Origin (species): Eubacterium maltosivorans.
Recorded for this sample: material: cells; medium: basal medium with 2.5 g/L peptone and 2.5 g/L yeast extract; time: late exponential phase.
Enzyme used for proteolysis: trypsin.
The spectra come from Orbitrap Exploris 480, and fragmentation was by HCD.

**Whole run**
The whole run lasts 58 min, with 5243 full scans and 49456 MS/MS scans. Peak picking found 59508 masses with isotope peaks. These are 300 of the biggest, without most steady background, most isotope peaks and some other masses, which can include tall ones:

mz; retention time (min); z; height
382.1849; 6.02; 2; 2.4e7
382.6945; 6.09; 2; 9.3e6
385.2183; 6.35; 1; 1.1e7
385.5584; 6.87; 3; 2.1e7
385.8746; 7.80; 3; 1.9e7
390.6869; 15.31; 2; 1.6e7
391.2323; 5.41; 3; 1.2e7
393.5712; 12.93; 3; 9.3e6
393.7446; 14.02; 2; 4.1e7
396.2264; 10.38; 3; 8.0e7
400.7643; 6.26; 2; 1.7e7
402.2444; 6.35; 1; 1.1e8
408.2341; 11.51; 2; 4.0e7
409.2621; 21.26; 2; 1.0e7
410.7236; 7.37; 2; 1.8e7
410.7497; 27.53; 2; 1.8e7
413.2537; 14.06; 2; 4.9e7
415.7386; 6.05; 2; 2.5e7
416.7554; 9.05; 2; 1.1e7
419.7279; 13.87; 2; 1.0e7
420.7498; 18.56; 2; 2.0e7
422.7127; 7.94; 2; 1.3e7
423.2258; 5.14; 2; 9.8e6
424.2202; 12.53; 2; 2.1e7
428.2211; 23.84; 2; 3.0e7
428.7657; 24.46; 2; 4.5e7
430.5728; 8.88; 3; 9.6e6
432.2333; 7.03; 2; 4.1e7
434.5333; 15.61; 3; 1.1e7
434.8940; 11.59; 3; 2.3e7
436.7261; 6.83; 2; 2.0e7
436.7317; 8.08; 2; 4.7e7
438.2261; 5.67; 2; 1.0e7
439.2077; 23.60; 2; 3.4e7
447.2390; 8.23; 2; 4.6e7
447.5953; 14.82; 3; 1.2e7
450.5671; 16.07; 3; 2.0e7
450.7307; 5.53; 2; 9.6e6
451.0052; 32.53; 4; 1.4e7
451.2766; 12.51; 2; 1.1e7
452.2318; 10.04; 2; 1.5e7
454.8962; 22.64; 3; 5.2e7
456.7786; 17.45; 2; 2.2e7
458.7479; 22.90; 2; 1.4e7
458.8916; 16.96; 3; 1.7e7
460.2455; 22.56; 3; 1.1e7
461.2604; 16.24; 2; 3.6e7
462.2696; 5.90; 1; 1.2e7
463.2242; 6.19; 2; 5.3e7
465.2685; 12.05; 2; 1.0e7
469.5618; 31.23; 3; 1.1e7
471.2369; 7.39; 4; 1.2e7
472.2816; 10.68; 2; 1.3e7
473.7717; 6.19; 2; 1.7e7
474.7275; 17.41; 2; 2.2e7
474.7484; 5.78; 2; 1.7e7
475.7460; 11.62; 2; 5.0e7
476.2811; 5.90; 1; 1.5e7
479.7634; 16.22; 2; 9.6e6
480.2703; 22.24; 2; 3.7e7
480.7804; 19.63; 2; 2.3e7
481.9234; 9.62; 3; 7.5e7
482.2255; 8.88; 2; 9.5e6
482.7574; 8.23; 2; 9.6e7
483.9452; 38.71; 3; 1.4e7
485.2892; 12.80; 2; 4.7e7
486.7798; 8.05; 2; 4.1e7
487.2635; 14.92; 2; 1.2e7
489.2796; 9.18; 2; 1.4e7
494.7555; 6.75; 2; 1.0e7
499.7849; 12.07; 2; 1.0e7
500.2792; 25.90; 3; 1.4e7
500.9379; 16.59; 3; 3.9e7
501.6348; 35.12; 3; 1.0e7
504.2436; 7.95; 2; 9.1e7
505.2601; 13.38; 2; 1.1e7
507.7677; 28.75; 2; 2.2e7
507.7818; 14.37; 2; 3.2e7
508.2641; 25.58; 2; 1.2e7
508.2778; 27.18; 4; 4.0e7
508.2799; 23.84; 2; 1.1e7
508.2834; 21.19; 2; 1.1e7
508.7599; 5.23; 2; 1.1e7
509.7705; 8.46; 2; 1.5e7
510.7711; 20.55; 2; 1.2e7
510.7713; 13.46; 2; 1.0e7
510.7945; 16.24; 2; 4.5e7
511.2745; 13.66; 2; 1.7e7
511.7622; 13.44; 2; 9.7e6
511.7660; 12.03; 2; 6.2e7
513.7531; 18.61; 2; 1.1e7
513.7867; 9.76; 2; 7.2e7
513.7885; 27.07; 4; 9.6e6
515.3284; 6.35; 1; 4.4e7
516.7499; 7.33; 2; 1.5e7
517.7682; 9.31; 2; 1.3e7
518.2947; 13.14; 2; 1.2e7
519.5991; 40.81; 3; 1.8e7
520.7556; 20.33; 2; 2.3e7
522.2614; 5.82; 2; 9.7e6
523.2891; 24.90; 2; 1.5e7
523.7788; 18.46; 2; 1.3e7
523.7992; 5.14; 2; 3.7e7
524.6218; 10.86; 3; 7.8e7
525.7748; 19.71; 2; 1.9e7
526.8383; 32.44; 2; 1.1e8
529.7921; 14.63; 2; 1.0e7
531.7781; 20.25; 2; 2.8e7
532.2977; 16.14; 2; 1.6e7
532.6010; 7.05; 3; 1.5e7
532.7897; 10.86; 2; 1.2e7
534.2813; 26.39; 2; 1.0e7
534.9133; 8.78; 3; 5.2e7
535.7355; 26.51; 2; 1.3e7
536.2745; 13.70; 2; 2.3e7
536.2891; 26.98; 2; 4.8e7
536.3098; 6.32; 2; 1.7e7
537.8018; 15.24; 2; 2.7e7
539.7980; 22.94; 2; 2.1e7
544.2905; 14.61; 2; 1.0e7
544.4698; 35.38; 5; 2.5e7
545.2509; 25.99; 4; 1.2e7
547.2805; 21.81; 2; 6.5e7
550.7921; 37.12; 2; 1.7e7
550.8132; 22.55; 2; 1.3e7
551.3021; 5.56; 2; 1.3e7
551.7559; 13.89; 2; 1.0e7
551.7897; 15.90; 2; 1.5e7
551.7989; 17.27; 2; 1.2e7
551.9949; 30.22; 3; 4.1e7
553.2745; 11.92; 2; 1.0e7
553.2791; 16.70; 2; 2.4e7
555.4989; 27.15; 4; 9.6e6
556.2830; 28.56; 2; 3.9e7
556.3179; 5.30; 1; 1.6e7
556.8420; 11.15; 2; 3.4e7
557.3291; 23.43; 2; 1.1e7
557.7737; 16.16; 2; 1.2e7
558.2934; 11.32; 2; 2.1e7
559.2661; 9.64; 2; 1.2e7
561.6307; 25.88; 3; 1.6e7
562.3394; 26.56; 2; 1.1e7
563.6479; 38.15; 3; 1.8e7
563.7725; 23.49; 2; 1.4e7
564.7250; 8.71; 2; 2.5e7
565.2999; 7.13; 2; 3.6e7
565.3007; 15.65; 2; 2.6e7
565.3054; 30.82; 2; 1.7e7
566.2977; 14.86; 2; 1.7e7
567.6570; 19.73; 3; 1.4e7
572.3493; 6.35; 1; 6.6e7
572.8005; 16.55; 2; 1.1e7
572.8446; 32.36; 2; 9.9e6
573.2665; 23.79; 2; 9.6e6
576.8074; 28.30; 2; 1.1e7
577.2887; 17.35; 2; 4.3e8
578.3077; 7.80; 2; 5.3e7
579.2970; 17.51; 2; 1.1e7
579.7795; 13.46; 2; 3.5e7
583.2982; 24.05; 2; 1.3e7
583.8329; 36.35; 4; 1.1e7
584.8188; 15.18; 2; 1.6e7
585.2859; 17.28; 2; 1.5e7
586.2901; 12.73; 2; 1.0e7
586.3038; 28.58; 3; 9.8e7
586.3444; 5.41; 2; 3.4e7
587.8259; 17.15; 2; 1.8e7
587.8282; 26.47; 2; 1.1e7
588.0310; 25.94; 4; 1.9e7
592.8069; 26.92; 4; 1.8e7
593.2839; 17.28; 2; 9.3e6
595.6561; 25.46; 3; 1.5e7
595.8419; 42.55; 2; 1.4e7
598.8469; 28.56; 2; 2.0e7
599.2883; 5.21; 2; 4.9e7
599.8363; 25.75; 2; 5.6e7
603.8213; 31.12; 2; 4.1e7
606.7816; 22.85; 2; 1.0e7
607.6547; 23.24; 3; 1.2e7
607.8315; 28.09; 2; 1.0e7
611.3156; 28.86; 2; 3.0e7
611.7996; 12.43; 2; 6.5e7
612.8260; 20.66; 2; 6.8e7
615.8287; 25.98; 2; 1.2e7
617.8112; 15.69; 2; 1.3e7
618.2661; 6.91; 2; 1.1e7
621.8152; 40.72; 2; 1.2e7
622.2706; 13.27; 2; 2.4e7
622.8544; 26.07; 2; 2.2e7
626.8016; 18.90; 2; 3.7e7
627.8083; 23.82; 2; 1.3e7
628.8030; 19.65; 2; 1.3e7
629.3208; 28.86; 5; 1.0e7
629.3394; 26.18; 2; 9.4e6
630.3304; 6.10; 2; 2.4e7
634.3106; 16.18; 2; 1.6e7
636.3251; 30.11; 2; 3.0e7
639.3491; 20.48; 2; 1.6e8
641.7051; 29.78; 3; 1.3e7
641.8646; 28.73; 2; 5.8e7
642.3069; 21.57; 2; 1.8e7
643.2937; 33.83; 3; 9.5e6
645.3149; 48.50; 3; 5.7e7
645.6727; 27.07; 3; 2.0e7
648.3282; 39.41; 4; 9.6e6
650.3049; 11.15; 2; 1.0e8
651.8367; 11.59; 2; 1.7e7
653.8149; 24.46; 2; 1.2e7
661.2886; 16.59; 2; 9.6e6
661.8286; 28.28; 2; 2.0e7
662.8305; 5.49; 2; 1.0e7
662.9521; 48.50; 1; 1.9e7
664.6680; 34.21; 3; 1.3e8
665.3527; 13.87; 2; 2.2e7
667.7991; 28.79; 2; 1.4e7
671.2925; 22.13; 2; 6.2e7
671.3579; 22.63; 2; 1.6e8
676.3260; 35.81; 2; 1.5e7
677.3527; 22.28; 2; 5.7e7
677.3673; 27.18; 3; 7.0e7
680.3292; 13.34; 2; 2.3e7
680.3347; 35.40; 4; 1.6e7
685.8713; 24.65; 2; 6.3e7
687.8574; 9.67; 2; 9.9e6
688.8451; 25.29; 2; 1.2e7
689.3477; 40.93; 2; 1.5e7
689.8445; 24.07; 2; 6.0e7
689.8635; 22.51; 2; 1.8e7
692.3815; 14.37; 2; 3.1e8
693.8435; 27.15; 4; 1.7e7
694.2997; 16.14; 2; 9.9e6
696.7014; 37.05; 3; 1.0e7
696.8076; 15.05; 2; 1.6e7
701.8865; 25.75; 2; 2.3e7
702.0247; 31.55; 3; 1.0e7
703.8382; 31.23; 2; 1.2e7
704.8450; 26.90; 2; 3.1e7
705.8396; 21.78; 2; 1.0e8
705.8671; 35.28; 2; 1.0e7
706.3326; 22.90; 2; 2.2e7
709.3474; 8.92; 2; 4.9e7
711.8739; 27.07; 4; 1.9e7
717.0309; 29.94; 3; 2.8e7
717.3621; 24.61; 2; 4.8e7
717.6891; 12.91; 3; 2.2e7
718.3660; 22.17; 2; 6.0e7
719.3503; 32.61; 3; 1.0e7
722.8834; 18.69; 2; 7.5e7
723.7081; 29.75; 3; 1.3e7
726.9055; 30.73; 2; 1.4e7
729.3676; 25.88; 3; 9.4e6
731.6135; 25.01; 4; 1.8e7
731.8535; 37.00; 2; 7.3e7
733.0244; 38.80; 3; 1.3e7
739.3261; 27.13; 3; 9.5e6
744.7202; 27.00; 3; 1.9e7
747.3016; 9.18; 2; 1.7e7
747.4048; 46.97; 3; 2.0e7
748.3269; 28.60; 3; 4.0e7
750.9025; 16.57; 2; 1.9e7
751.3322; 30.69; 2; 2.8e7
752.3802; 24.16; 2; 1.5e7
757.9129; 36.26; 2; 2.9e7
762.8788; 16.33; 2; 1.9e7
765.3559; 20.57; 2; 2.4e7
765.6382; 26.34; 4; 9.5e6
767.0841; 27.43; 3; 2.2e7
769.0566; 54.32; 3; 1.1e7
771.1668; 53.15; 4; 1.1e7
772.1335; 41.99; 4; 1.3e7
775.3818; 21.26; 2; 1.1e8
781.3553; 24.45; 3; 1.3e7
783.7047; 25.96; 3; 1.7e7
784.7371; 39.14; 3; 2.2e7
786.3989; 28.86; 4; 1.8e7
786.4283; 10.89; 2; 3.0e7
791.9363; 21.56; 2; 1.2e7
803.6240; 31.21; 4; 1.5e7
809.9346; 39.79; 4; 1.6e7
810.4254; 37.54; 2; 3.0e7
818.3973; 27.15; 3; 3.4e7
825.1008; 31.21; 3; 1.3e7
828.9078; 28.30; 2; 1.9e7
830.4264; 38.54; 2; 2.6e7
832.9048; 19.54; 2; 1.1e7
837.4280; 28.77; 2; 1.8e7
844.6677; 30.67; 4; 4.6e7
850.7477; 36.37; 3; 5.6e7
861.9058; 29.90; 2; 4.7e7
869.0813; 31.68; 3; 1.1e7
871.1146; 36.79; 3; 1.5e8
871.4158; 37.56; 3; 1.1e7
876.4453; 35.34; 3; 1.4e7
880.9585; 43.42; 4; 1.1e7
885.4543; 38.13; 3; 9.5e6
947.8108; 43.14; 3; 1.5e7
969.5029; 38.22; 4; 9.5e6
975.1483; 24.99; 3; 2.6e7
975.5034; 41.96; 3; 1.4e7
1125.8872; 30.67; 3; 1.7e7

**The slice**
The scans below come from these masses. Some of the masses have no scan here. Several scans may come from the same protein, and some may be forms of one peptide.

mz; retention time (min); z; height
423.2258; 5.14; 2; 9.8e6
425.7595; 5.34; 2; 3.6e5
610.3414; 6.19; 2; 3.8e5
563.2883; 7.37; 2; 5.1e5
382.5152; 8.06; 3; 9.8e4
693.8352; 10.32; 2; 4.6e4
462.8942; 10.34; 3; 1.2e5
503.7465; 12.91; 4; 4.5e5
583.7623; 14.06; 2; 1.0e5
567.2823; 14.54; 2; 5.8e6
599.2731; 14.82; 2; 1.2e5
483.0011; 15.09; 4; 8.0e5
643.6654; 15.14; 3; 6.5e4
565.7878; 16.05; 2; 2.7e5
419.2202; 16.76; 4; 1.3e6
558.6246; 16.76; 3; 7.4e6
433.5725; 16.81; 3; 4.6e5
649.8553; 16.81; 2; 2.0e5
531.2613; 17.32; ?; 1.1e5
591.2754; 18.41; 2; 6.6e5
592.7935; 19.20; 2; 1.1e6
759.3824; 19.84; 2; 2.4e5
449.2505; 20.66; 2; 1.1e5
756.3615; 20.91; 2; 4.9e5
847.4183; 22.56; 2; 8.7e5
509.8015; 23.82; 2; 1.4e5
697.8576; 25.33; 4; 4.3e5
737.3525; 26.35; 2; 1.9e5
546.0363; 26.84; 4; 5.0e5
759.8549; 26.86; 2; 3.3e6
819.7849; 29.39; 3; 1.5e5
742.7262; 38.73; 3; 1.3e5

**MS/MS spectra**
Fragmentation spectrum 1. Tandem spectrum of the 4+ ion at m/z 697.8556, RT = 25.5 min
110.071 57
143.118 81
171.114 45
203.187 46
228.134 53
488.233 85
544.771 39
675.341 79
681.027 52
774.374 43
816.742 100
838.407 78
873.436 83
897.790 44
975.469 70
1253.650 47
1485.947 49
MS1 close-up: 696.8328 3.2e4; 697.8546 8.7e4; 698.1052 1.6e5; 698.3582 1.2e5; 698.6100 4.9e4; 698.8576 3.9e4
ID: VAGIEYDPNRSSNIALIHYADGEKR 90%
Source protein: Large ribosomal subunit protein uL2 (rplB, A0A4V1GM18)
Matched peaks: H immonium at 110.071, a(2) at 143.118, b(2) at 171.114, b(3) at 228.134, y(8)++ at 488.233, y(9)++ at 544.771, y(6) at 675.341, y(18)+++ at 681.027, y(21)+++ at 816.742, y(7) at 838.407, y(23)+++ at 873.436, y(8) at 975.469

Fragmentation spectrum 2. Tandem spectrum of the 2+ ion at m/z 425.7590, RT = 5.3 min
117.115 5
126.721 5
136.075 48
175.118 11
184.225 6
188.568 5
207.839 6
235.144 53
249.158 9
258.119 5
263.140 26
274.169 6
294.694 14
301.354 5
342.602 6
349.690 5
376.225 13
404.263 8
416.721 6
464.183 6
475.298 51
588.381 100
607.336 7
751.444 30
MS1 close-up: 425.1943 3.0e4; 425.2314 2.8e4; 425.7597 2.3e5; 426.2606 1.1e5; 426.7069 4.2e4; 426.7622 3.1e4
ID: VYIATKR 99%
Source protein: DNA-directed RNA polymerase subunit beta (rpoB, A0A4P9C8F8)
Matched peaks: Y immonium at 136.075, y(1) at 175.118, a(2) at 235.144, b(2) at 263.140, y(5)++ at 294.694, b(3) at 376.225, y(3) at 404.263, y(4) at 475.298, y(5) at 588.381, y(6) at 751.444

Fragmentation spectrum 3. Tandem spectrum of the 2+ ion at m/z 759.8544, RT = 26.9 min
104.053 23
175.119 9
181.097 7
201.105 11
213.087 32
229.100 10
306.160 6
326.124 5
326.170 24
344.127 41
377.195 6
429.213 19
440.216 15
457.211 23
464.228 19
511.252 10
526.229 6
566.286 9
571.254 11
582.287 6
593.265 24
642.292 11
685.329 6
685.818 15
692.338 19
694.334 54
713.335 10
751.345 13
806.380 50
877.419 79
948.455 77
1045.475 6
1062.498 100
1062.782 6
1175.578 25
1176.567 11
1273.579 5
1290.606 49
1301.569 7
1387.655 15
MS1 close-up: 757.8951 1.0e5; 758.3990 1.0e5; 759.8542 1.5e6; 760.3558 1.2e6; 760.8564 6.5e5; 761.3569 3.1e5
ID: MPDLNAANVESAMR 99%
Source protein: Large ribosomal subunit protein uL11 (rplK, A0A4P9CCG9)
Matched peaks: M immonium at 104.053, y(1) at 175.119, a(2) at 201.105, int. PD at 213.087, b(2) at 229.100, y(2) at 306.160, int. PDL at 326.170, b(3) at 344.127, y(3) at 377.195, a(4) at 429.213, int. PDLN at 440.216, b(4) at 457.211, y(4) at 464.228, int. PDLNA at 511.252, b(5) at 571.254, int. PDLNAA at 582.287, y(5) at 593.265, b(6) at 642.292, y(13)-H2O++ at 685.329, y(13)-NH3++ at 685.818, y(6) at 692.338, y(13)++ at 694.334, parent-NH3++ at 751.345, y(7) at 806.380, y(8) at 877.419, y(9) at 948.455, y(10)-NH3 at 1045.475, y(10) at 1062.498, y(11) at 1175.578, y(12)-NH3 at 1273.579, y(12) at 1290.606, y(13) at 1387.655

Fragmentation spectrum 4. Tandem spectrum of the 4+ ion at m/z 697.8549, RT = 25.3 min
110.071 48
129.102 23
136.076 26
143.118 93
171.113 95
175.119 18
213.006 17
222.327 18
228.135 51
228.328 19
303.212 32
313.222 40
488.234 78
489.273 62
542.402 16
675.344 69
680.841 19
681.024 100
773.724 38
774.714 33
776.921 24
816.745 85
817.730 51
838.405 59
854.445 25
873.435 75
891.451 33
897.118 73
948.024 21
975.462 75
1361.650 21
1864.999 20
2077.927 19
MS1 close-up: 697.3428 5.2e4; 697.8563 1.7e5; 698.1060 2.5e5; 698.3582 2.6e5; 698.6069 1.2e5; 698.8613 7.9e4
The same precursor as scan 1 and at about the same time. The peaks in common include that scan's b(3), y(6), y(7), y(8), y(8)++, y(18)+++, y(21)+++ and y(23)+++.
ID: VAGIEYDPNRSSNIALIHYADGEKR 99%
Source protein: Large ribosomal subunit protein uL2 (rplB, A0A4V1GM18)
Matched peaks: H immonium at 110.071, Y immonium at 136.076, a(2) at 143.118, b(2) at 171.113, y(1) at 175.119, b(3) at 228.135, y(2) at 303.212, y(8)++ at 488.234, y(4) at 489.273, y(6) at 675.344, y(18)+++ at 681.024, y(20)+++ at 773.724, y(21)+++ at 816.745, y(7) at 838.405, y(22)+++ at 854.445, y(23)+++ at 873.435, y(24)+++ at 897.118, y(8) at 975.462

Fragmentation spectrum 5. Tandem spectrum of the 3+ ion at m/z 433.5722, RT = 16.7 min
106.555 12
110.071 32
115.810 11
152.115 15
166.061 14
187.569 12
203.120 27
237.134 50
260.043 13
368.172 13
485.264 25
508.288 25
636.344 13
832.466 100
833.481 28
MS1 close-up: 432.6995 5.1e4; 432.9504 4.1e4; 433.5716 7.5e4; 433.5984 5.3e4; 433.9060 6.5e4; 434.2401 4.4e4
ID: VMVHPVQYGLR 90%
Source protein: DNA-directed RNA polymerase subunit beta (rpoB, A0A4P9C8F8)
Matched peaks: H immonium at 110.071, a(2) at 203.120, int. VH at 237.134, y(8)++ at 485.264, y(4) at 508.288, y(5) at 636.344, y(7) at 832.466

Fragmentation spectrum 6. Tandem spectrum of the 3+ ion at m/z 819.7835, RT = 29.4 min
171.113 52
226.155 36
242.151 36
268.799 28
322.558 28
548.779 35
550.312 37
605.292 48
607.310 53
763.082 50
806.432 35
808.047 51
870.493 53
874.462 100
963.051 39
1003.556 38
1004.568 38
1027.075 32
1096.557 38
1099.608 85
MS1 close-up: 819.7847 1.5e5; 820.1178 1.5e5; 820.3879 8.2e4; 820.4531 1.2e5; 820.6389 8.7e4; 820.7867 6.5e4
ID: VAAYEAIVKGENIPKPGIPESFK 90%
Source protein: DNA-directed RNA polymerase subunit beta (rpoB, A0A4P9C8F8)
Matched peaks: b(2) at 171.113, int. PK at 226.155, b(3) at 242.151, y(10)++ at 550.312, b(6) at 605.292, y(5) at 607.310, y(21)+++ at 763.082, y(16)++ at 870.493, y(8) at 874.462, y(19)++ at 1027.075, y(10) at 1099.608

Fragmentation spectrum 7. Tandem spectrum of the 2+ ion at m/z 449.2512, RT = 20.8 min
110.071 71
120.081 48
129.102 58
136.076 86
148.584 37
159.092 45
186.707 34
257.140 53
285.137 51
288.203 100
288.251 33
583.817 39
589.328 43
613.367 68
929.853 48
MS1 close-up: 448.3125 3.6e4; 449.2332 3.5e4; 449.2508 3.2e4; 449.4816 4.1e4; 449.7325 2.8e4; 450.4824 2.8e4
ID: HFPLDIR 75%
Source protein: Amidohydrolase (CPZ25_017070, A0A4P9CDF5), if the peptide is right
Matched peaks: H immonium at 110.071, F immonium at 120.081, a(2) at 257.140, b(2) at 285.137, y(2) at 288.203, y(5) at 613.367

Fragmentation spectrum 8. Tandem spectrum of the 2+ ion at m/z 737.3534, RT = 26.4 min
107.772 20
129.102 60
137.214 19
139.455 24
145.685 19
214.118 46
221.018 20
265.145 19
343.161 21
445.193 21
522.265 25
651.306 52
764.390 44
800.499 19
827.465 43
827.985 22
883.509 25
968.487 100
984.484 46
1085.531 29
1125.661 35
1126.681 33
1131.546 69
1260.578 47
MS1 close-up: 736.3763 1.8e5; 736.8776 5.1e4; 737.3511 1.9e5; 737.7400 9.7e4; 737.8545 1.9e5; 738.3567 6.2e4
ID: VNEYGFIESPYR 99%
Source protein: DNA-directed RNA polymerase subunit beta (rpoB, A0A4P9C8F8)
Matched peaks: b(2) at 214.118, b(3) at 343.161, y(4) at 522.265, y(5) at 651.306, y(6) at 764.390, y(8) at 968.487, y(9) at 1131.546, y(10) at 1260.578

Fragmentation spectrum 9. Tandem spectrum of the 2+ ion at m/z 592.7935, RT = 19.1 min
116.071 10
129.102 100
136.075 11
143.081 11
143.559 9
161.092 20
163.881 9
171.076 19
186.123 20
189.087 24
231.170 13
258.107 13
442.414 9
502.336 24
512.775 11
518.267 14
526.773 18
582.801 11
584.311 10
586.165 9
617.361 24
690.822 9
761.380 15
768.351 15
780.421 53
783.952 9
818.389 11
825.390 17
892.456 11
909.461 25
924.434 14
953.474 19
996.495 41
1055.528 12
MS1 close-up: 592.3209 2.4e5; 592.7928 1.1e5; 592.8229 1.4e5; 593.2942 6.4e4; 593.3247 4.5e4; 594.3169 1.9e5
ID: STSEYDLITR 99%
Source protein: Amidophosphoribosyltransferase (CPZ25_004820, A0A2A5TA39)
Matched peaks: Y immonium at 136.075, a(2) at 161.092, b(2)-H2O at 171.076, b(2) at 189.087, b(3)-H2O at 258.107, y(4) at 502.336, y(5) at 617.361, y(6) at 780.421, y(7) at 909.461, y(8) at 996.495

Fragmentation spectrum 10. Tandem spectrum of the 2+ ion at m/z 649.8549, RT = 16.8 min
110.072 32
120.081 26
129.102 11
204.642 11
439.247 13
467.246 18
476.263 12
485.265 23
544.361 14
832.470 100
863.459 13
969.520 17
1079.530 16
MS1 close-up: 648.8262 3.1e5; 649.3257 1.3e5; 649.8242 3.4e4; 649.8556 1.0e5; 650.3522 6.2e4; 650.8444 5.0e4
ID: VMVHPVQYGLR 60%
Source protein: DNA-directed RNA polymerase subunit beta (rpoB, A0A4P9C8F8), if the peptide is right
Matched peaks: H immonium at 110.072, a(4) at 439.247, b(4) at 467.246, y(8)++ at 485.265, y(7) at 832.470, y(8) at 969.520

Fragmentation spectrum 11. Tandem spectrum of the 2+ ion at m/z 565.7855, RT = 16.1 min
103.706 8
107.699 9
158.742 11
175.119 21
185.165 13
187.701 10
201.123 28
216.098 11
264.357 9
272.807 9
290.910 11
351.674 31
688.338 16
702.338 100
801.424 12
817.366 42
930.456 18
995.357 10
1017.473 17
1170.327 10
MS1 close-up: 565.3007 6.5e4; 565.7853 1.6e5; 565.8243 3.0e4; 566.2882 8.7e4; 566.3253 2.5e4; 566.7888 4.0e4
ID: LSIDPETAER 99%
Source protein: Phosphomethylpyrimidine synthase (CPZ25_011275, A0A4P9CAQ1)
Matched peaks: y(1) at 175.119, b(2) at 201.123, y(6)++ at 351.674, y(6) at 702.338, y(7) at 817.366, y(8) at 930.456, y(9) at 1017.473

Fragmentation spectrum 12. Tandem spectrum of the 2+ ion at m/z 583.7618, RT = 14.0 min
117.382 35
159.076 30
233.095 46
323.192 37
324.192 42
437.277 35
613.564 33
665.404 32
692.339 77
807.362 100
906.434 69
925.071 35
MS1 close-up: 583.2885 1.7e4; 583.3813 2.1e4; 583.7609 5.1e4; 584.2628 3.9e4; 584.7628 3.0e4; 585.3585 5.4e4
ID: EMVDTIC[Propionamide]ER 35%
Source protein: Amidophosphoribosyltransferase (CPZ25_004820, A0A2A5TA39), if the peptide is right
Matched peaks: a(2) at 233.095, y(5) at 692.339, y(6) at 807.362, y(7) at 906.434

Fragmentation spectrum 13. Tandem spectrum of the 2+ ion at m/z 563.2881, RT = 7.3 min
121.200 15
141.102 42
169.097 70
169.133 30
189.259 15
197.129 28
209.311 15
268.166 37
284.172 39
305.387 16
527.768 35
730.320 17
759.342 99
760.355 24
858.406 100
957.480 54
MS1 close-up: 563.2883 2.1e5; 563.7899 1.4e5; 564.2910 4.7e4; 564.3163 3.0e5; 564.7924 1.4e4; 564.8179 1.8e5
ID: APVVGTGMEHK 99%
Source protein: DNA-directed RNA polymerase subunit beta (rpoB, A0A4P9C8F8)
Matched peaks: a(2) at 141.102, b(2) at 169.097, int. PV-CO at 169.133, int. PV at 197.129, b(3) at 268.166, y(2) at 284.172, y(10)++ at 527.768, y(7) at 759.342, y(8) at 858.406, y(9) at 957.480

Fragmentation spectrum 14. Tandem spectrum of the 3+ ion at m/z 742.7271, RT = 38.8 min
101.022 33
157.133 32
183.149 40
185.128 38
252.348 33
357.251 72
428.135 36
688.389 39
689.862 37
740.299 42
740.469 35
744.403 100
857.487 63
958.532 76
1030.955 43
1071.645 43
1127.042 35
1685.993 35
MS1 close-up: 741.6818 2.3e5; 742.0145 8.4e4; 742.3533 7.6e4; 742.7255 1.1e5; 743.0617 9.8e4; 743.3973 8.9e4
ID: VGDTIVSGPEAEITIGNCLPLK 60%
Source protein: Large ribosomal subunit protein uL2 (rplB, A0A4V1GM18), if the peptide is right
Matched peaks: y(3) at 357.251, y(7) at 744.403, y(8) at 857.487, y(9) at 958.532

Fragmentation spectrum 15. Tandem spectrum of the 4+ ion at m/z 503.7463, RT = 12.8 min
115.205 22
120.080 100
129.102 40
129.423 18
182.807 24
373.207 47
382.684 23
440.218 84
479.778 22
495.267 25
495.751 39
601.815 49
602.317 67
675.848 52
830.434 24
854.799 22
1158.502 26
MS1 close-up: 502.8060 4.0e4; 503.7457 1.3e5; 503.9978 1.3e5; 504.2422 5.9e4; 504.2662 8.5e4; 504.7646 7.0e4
ID: NM[Oxidation]SVNTFDEVTKKEPEK 60%
Source protein: Large ribosomal subunit protein uL2 (rplB, A0A4V1GM18), if the peptide is right
Matched peaks: F immonium at 120.080, y(1)-H2O at 129.102, y(3) at 373.207, y(8)++ at 479.778, y(10)++ at 601.815, y(10)++ isotope at 602.317

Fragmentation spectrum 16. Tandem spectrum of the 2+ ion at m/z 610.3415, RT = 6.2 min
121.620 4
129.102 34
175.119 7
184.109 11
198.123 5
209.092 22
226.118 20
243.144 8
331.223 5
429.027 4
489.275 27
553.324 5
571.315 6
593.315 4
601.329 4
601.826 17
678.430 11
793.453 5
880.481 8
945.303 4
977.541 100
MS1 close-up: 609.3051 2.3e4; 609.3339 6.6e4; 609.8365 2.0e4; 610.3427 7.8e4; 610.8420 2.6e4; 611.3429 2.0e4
ID: NKPSDKYIVR 99%
Source protein: Large ribosomal subunit protein uL2 (rplB, A0A4V1GM18)
Matched peaks: y(1) at 175.119, b(2)-NH3 at 226.118, b(2) at 243.144, y(8)++ at 489.275, y(9)++ at 553.324, parent-NH3++ at 601.826, y(5) at 678.430, y(6) at 793.453, y(7) at 880.481, y(8) at 977.541

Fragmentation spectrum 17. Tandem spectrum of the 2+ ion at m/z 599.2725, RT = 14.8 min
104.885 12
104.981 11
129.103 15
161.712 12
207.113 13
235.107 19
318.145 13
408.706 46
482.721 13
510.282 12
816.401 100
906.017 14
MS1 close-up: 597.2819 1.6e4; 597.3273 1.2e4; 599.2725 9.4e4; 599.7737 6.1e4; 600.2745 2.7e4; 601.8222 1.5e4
ID: SFM[Oxidation]PPTQSMR 60%
Source protein: Amidophosphoribosyltransferase (CPZ25_004820, A0A2A5TA39), if the peptide is right
Matched peaks: a(2) at 207.113, b(2) at 235.107, b(3)-CH4SO at 318.145, y(7)++ at 408.706, y(7) at 816.401

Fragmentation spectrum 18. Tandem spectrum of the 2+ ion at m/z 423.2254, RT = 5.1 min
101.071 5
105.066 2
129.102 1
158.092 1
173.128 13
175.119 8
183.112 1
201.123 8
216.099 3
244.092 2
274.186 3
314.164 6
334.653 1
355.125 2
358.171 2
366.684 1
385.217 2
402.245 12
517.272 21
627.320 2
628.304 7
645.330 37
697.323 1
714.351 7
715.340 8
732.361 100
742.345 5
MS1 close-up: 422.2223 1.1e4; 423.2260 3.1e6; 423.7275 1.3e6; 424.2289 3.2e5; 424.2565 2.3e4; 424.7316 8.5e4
ID: ISQDQVR 99%
Source protein: Large ribosomal subunit protein uL11 (rplK, A0A4P9CCG9)
Matched peaks: Q immonium at 101.071, y(1)-NH3 at 158.092, a(2) at 173.128, y(1) at 175.119, b(2)-H2O at 183.112, b(2) at 201.123, int. SQ at 216.099, int. QD at 244.092, y(2) at 274.186, y(5)-H2O++ at 314.164, y(6)-NH3++ at 358.171, y(6)++ at 366.684, y(3)-NH3 at 385.217, y(3) at 402.245, y(4) at 517.272, y(5)-H2O at 627.320, y(5)-NH3 at 628.304, y(5) at 645.330, y(6)-H2O at 714.351, y(6)-NH3 at 715.340, y(6) at 732.361

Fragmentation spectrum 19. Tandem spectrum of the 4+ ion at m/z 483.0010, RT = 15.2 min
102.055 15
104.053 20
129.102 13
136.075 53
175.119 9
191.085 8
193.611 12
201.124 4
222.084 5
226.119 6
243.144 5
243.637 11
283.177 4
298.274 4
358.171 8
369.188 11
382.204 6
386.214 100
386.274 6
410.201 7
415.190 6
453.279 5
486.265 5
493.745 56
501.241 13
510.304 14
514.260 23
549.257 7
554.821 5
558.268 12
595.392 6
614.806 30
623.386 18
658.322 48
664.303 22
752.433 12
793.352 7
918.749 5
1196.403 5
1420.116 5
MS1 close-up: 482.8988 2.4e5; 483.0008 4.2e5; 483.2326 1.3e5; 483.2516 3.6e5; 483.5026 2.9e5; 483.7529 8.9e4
ID: NKDGVPGKVAGIEYDPNR 99%
Source protein: Large ribosomal subunit protein uL2 (rplB, A0A4V1GM18)
Matched peaks: E immonium at 102.055, Y immonium at 136.075, y(1) at 175.119, y(3)++ at 193.611, b(2)-NH3 at 226.119, b(2) at 243.144, int. PGK at 283.177, b(3) at 358.171, y(3)-NH3 at 369.188, y(3) at 386.214, b(4) at 415.190, int. PGKVA at 453.279, a(5) at 486.265, y(4) at 501.241, int. PGKVAG at 510.304, b(5) at 514.260, y(10)-H2O++ at 558.268, y(5) at 664.303, y(6) at 793.352

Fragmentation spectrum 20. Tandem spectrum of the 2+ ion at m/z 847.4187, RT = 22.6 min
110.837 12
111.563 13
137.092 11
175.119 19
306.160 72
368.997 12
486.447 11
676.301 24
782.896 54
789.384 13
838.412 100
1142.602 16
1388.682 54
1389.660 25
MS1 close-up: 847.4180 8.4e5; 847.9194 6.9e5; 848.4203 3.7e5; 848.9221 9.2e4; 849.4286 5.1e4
ID: EGNYATLRLPSGEMR 90%
Source protein: Large ribosomal subunit protein uL2 (rplB, A0A4V1GM18)
Matched peaks: y(1) at 175.119, y(2) at 306.160, y(6) at 676.301, y(14)++ at 782.896, y(7) at 789.384, parent-H2O++ at 838.412, y(10)-NH3 at 1142.602, b(13) at 1388.682

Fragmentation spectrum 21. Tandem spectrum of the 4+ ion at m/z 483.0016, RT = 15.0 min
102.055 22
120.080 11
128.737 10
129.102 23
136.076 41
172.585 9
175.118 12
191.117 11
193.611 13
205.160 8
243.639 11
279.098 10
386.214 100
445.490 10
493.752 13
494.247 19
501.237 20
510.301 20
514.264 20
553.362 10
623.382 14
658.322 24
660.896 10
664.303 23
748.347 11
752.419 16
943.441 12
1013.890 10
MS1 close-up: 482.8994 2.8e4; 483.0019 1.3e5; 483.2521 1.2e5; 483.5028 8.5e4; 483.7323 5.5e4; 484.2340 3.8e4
The same precursor as scan 19 and at about the same time. Shared peaks include scan 19's b(5), y(1), y(3), y(3)++, y(4) and y(5).
ID: NKDGVPGKVAGIEYDPNR 90%
Source protein: Large ribosomal subunit protein uL2 (rplB, A0A4V1GM18)
Matched peaks: E immonium at 102.055, Y immonium at 136.076, y(1) at 175.118, y(3)++ at 193.611, int. YD at 279.098, y(3) at 386.214, y(4) at 501.237, int. PGKVAG at 510.301, b(5) at 514.264, y(5) at 664.303

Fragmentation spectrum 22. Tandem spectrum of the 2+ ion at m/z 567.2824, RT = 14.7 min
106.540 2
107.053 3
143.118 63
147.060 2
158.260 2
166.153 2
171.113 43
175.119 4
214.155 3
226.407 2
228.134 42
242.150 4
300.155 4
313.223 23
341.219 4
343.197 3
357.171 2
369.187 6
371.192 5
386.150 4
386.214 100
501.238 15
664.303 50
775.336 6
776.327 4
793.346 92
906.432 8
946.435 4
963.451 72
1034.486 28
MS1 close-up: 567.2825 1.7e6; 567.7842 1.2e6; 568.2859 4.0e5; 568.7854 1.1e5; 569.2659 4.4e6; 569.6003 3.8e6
Compared with scan 19, this peptide measures about 795.42 Da lighter. The peaks in common include scan 19's y(1), y(3), y(4), y(5) and y(6).
ID: VAGIEYDPNR 99%
Source protein: Large ribosomal subunit protein uL2 (rplB, A0A4V1GM18)
Matched peaks: a(2) at 143.118, b(2) at 171.113, y(1) at 175.119, b(3) at 228.134, int. AGI at 242.150, int. GIE at 300.155, a(4) at 313.223, b(4) at 341.219, y(3)-NH3 at 369.187, int. AGIE at 371.192, y(3) at 386.214, y(4) at 501.238, y(5) at 664.303, y(6)-H2O at 775.336, y(6)-NH3 at 776.327, y(6) at 793.346, y(7) at 906.432, y(8) at 963.451, y(9) at 1034.486

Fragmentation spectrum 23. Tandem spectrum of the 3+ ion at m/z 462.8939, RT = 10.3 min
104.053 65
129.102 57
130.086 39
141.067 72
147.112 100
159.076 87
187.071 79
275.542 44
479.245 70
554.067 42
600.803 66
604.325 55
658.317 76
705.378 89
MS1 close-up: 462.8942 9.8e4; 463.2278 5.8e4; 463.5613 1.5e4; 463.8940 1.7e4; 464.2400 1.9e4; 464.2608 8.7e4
ID: ADMLNHTASEAVK 90%
Source protein: Amidohydrolase (CPZ25_017070, A0A4P9CDF5)
Matched peaks: M immonium at 104.053, y(1)-H2O at 129.102, y(1)-NH3 at 130.086, y(1) at 147.112, a(2) at 159.076, b(2) at 187.071, y(11)++ at 600.803, y(6) at 604.325, y(12)++ at 658.317, y(7) at 705.378

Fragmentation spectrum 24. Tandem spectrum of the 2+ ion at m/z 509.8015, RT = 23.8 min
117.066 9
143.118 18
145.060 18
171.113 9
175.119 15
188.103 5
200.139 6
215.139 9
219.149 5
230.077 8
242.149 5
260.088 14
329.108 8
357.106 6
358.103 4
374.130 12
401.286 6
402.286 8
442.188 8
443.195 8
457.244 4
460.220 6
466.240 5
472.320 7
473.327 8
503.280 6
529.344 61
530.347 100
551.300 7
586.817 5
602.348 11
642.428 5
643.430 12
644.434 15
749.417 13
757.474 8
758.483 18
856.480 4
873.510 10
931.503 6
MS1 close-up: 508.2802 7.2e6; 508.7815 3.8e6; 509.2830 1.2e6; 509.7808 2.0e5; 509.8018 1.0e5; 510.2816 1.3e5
ID: GIVFVGAEVK 90%
Source protein: DNA-directed RNA polymerase subunit beta (rpoB, A0A4P9C8F8)
Matched peaks: a(2) at 143.118, b(2) at 171.113, y(5) at 503.280, y(6) at 602.348, y(7) at 749.417
Apparently also in the isolation window: SGDNIGALLR [z=2] - b(2) at 145.060, y(1) at 175.119, b(3) at 260.088, b(4) at 374.130, y(3) at 401.286, y(5) at 529.344, y(6) at 642.428

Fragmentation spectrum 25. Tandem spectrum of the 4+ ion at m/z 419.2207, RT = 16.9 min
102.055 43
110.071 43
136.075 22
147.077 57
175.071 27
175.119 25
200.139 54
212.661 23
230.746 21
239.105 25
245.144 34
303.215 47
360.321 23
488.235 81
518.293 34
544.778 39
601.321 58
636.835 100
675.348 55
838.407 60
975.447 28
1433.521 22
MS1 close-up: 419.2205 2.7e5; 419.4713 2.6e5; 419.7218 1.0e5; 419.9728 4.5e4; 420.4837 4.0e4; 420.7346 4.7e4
Relative to scan 4, the neutral mass is about 1114.54 Da lighter. Shared peaks include that scan's y(1), y(2), y(6), y(7) and y(8)++.
ID: SSNIALIHYADGEKR 99%
Source protein: Large ribosomal subunit protein uL2 (rplB, A0A4V1GM18)
Matched peaks: E immonium at 102.055, H immonium at 110.071, Y immonium at 136.075, a(2) at 147.077, b(2) at 175.071, y(1) at 175.119, y(4)++ at 245.144, y(2) at 303.215, y(8)++ at 488.235, y(9)++ at 544.778, y(10)++ at 601.321, y(11)++ at 636.835, y(6) at 675.348, y(7) at 838.407

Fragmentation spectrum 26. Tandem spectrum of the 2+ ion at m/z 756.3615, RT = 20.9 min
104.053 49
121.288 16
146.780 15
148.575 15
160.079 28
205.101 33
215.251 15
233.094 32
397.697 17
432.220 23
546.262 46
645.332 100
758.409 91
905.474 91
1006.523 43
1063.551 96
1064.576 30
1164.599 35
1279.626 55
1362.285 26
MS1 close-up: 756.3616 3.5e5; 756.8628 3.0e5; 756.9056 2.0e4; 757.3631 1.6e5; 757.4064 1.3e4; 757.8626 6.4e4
ID: MTDTGTFIVNGAER 99%
Source protein: DNA-directed RNA polymerase subunit beta (rpoB, A0A4P9C8F8)
Matched peaks: M immonium at 104.053, a(2) at 205.101, b(2) at 233.094, y(4) at 432.220, y(5) at 546.262, y(6) at 645.332, y(7) at 758.409, y(8) at 905.474, y(9) at 1006.523, y(10) at 1063.551, y(11) at 1164.599, y(12) at 1279.626

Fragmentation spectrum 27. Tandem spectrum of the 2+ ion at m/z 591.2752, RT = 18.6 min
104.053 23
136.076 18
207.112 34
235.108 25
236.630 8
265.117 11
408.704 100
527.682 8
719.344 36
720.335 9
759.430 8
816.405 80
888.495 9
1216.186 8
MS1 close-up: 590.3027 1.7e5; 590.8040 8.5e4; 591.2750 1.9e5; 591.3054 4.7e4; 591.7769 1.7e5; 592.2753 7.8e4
ID: SFMPPTQSMR 90%
Source protein: Amidophosphoribosyltransferase (CPZ25_004820, A0A2A5TA39)
Matched peaks: M immonium at 104.053, a(2) at 207.112, b(2) at 235.108, y(7)++ at 408.704, y(6) at 719.344, y(7) at 816.405

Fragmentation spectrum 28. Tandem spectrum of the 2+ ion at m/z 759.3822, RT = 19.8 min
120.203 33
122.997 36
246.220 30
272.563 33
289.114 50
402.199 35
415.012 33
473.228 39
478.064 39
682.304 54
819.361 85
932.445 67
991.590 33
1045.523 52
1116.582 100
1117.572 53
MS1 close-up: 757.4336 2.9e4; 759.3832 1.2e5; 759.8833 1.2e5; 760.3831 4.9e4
ID: SSNIALIHYADGEK 90%
Source protein: Large ribosomal subunit protein uL2 (rplB, A0A4V1GM18)
Matched peaks: b(3) at 289.114, b(4) at 402.199, b(5) at 473.228, y(6) at 682.304, y(7) at 819.361, y(8) at 932.445, y(9) at 1045.523, y(10) at 1116.582

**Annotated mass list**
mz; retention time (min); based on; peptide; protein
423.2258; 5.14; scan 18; ISQDQVR; rplK
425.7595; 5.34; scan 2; VYIATKR; rpoB
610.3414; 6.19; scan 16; NKPSDKYIVR; rplB
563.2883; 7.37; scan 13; APVVGTGMEHK; rpoB
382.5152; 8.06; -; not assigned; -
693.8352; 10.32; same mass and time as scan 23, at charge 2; ADMLNHTASEAVK; Amidohydrolase (A0A4P9CDF5)
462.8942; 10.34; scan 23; ADMLNHTASEAVK; Amidohydrolase (A0A4P9CDF5)
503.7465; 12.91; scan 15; NM[Oxidation]SVNTFDEVTKKEPEK (uncertain); rplB, if the peptide is right
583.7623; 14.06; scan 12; EMVDTIC[Propionamide]ER (only a guess); Amidophosphoribosyltransferase (A0A2A5TA39), if the peptide is right
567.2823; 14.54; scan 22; VAGIEYDPNR; rplB
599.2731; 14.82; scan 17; SFM[Oxidation]PPTQSMR (uncertain); Amidophosphoribosyltransferase (A0A2A5TA39), if the peptide is right
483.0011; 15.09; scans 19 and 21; NKDGVPGKVAGIEYDPNR; rplB
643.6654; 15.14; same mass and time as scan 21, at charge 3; NKDGVPGKVAGIEYDPNR; rplB
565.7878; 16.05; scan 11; LSIDPETAER; Phosphomethylpyrimidine synthase (A0A4P9CAQ1)
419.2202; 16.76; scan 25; SSNIALIHYADGEKR; rplB
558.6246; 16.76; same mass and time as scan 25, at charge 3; SSNIALIHYADGEKR; rplB
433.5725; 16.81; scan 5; VMVHPVQYGLR; rpoB
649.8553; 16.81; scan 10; VMVHPVQYGLR (uncertain); rpoB, if the peptide is right
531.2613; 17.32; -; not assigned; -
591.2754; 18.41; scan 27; SFMPPTQSMR; Amidophosphoribosyltransferase (A0A2A5TA39)
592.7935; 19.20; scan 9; STSEYDLITR; Amidophosphoribosyltransferase (A0A2A5TA39)
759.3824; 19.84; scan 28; SSNIALIHYADGEK; rplB
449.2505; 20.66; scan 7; HFPLDIR (uncertain); Amidohydrolase (A0A4P9CDF5), if the peptide is right
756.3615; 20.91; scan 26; MTDTGTFIVNGAER; rpoB
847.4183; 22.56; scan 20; EGNYATLRLPSGEMR; rplB
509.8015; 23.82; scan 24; GIVFVGAEVK; rpoB
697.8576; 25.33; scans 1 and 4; VAGIEYDPNRSSNIALIHYADGEKR; rplB
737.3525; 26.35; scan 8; VNEYGFIESPYR; rpoB
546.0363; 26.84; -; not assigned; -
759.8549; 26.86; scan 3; MPDLNAANVESAMR; rplK
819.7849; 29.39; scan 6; VAAYEAIVKGENIPKPGIPESFK; rpoB
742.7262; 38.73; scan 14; VGDTIVSGPEAEITIGNCLPLK (uncertain); rplB, if the peptide is right

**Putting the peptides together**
- Scans 1, 4, 16, 19, 20, 21, 22, 25 and 28: 7 peptides of Large ribosomal subunit protein uL2 (rplB, A0A4V1GM18). These scans cover residues 70-102, 168-182 and 263-272 of its 277 residues. Scans 14 and 15 may belong here too.
- Scans 2, 5, 6, 8, 13, 24 and 26: 7 peptides of DNA-directed RNA polymerase subunit beta (rpoB, A0A4P9C8F8). These scans cover residues 2-12, 120-133, 567-578, 685-695, 851-860, 935-941 and 1131-1153 of its 1229 residues. Scan 10 may belong here too.
- Scans 3 and 18: 2 peptides of Large ribosomal subunit protein uL11 (rplK, A0A4P9CCG9). These scans cover residues 100-106 and 113-126 of its 141 residues.
- Scans 9 and 27: 2 peptides of Amidophosphoribosyltransferase (CPZ25_004820, A0A2A5TA39). These scans cover residues 312-321 and 390-399 of its 469 residues. Scans 12 and 17 may belong here too.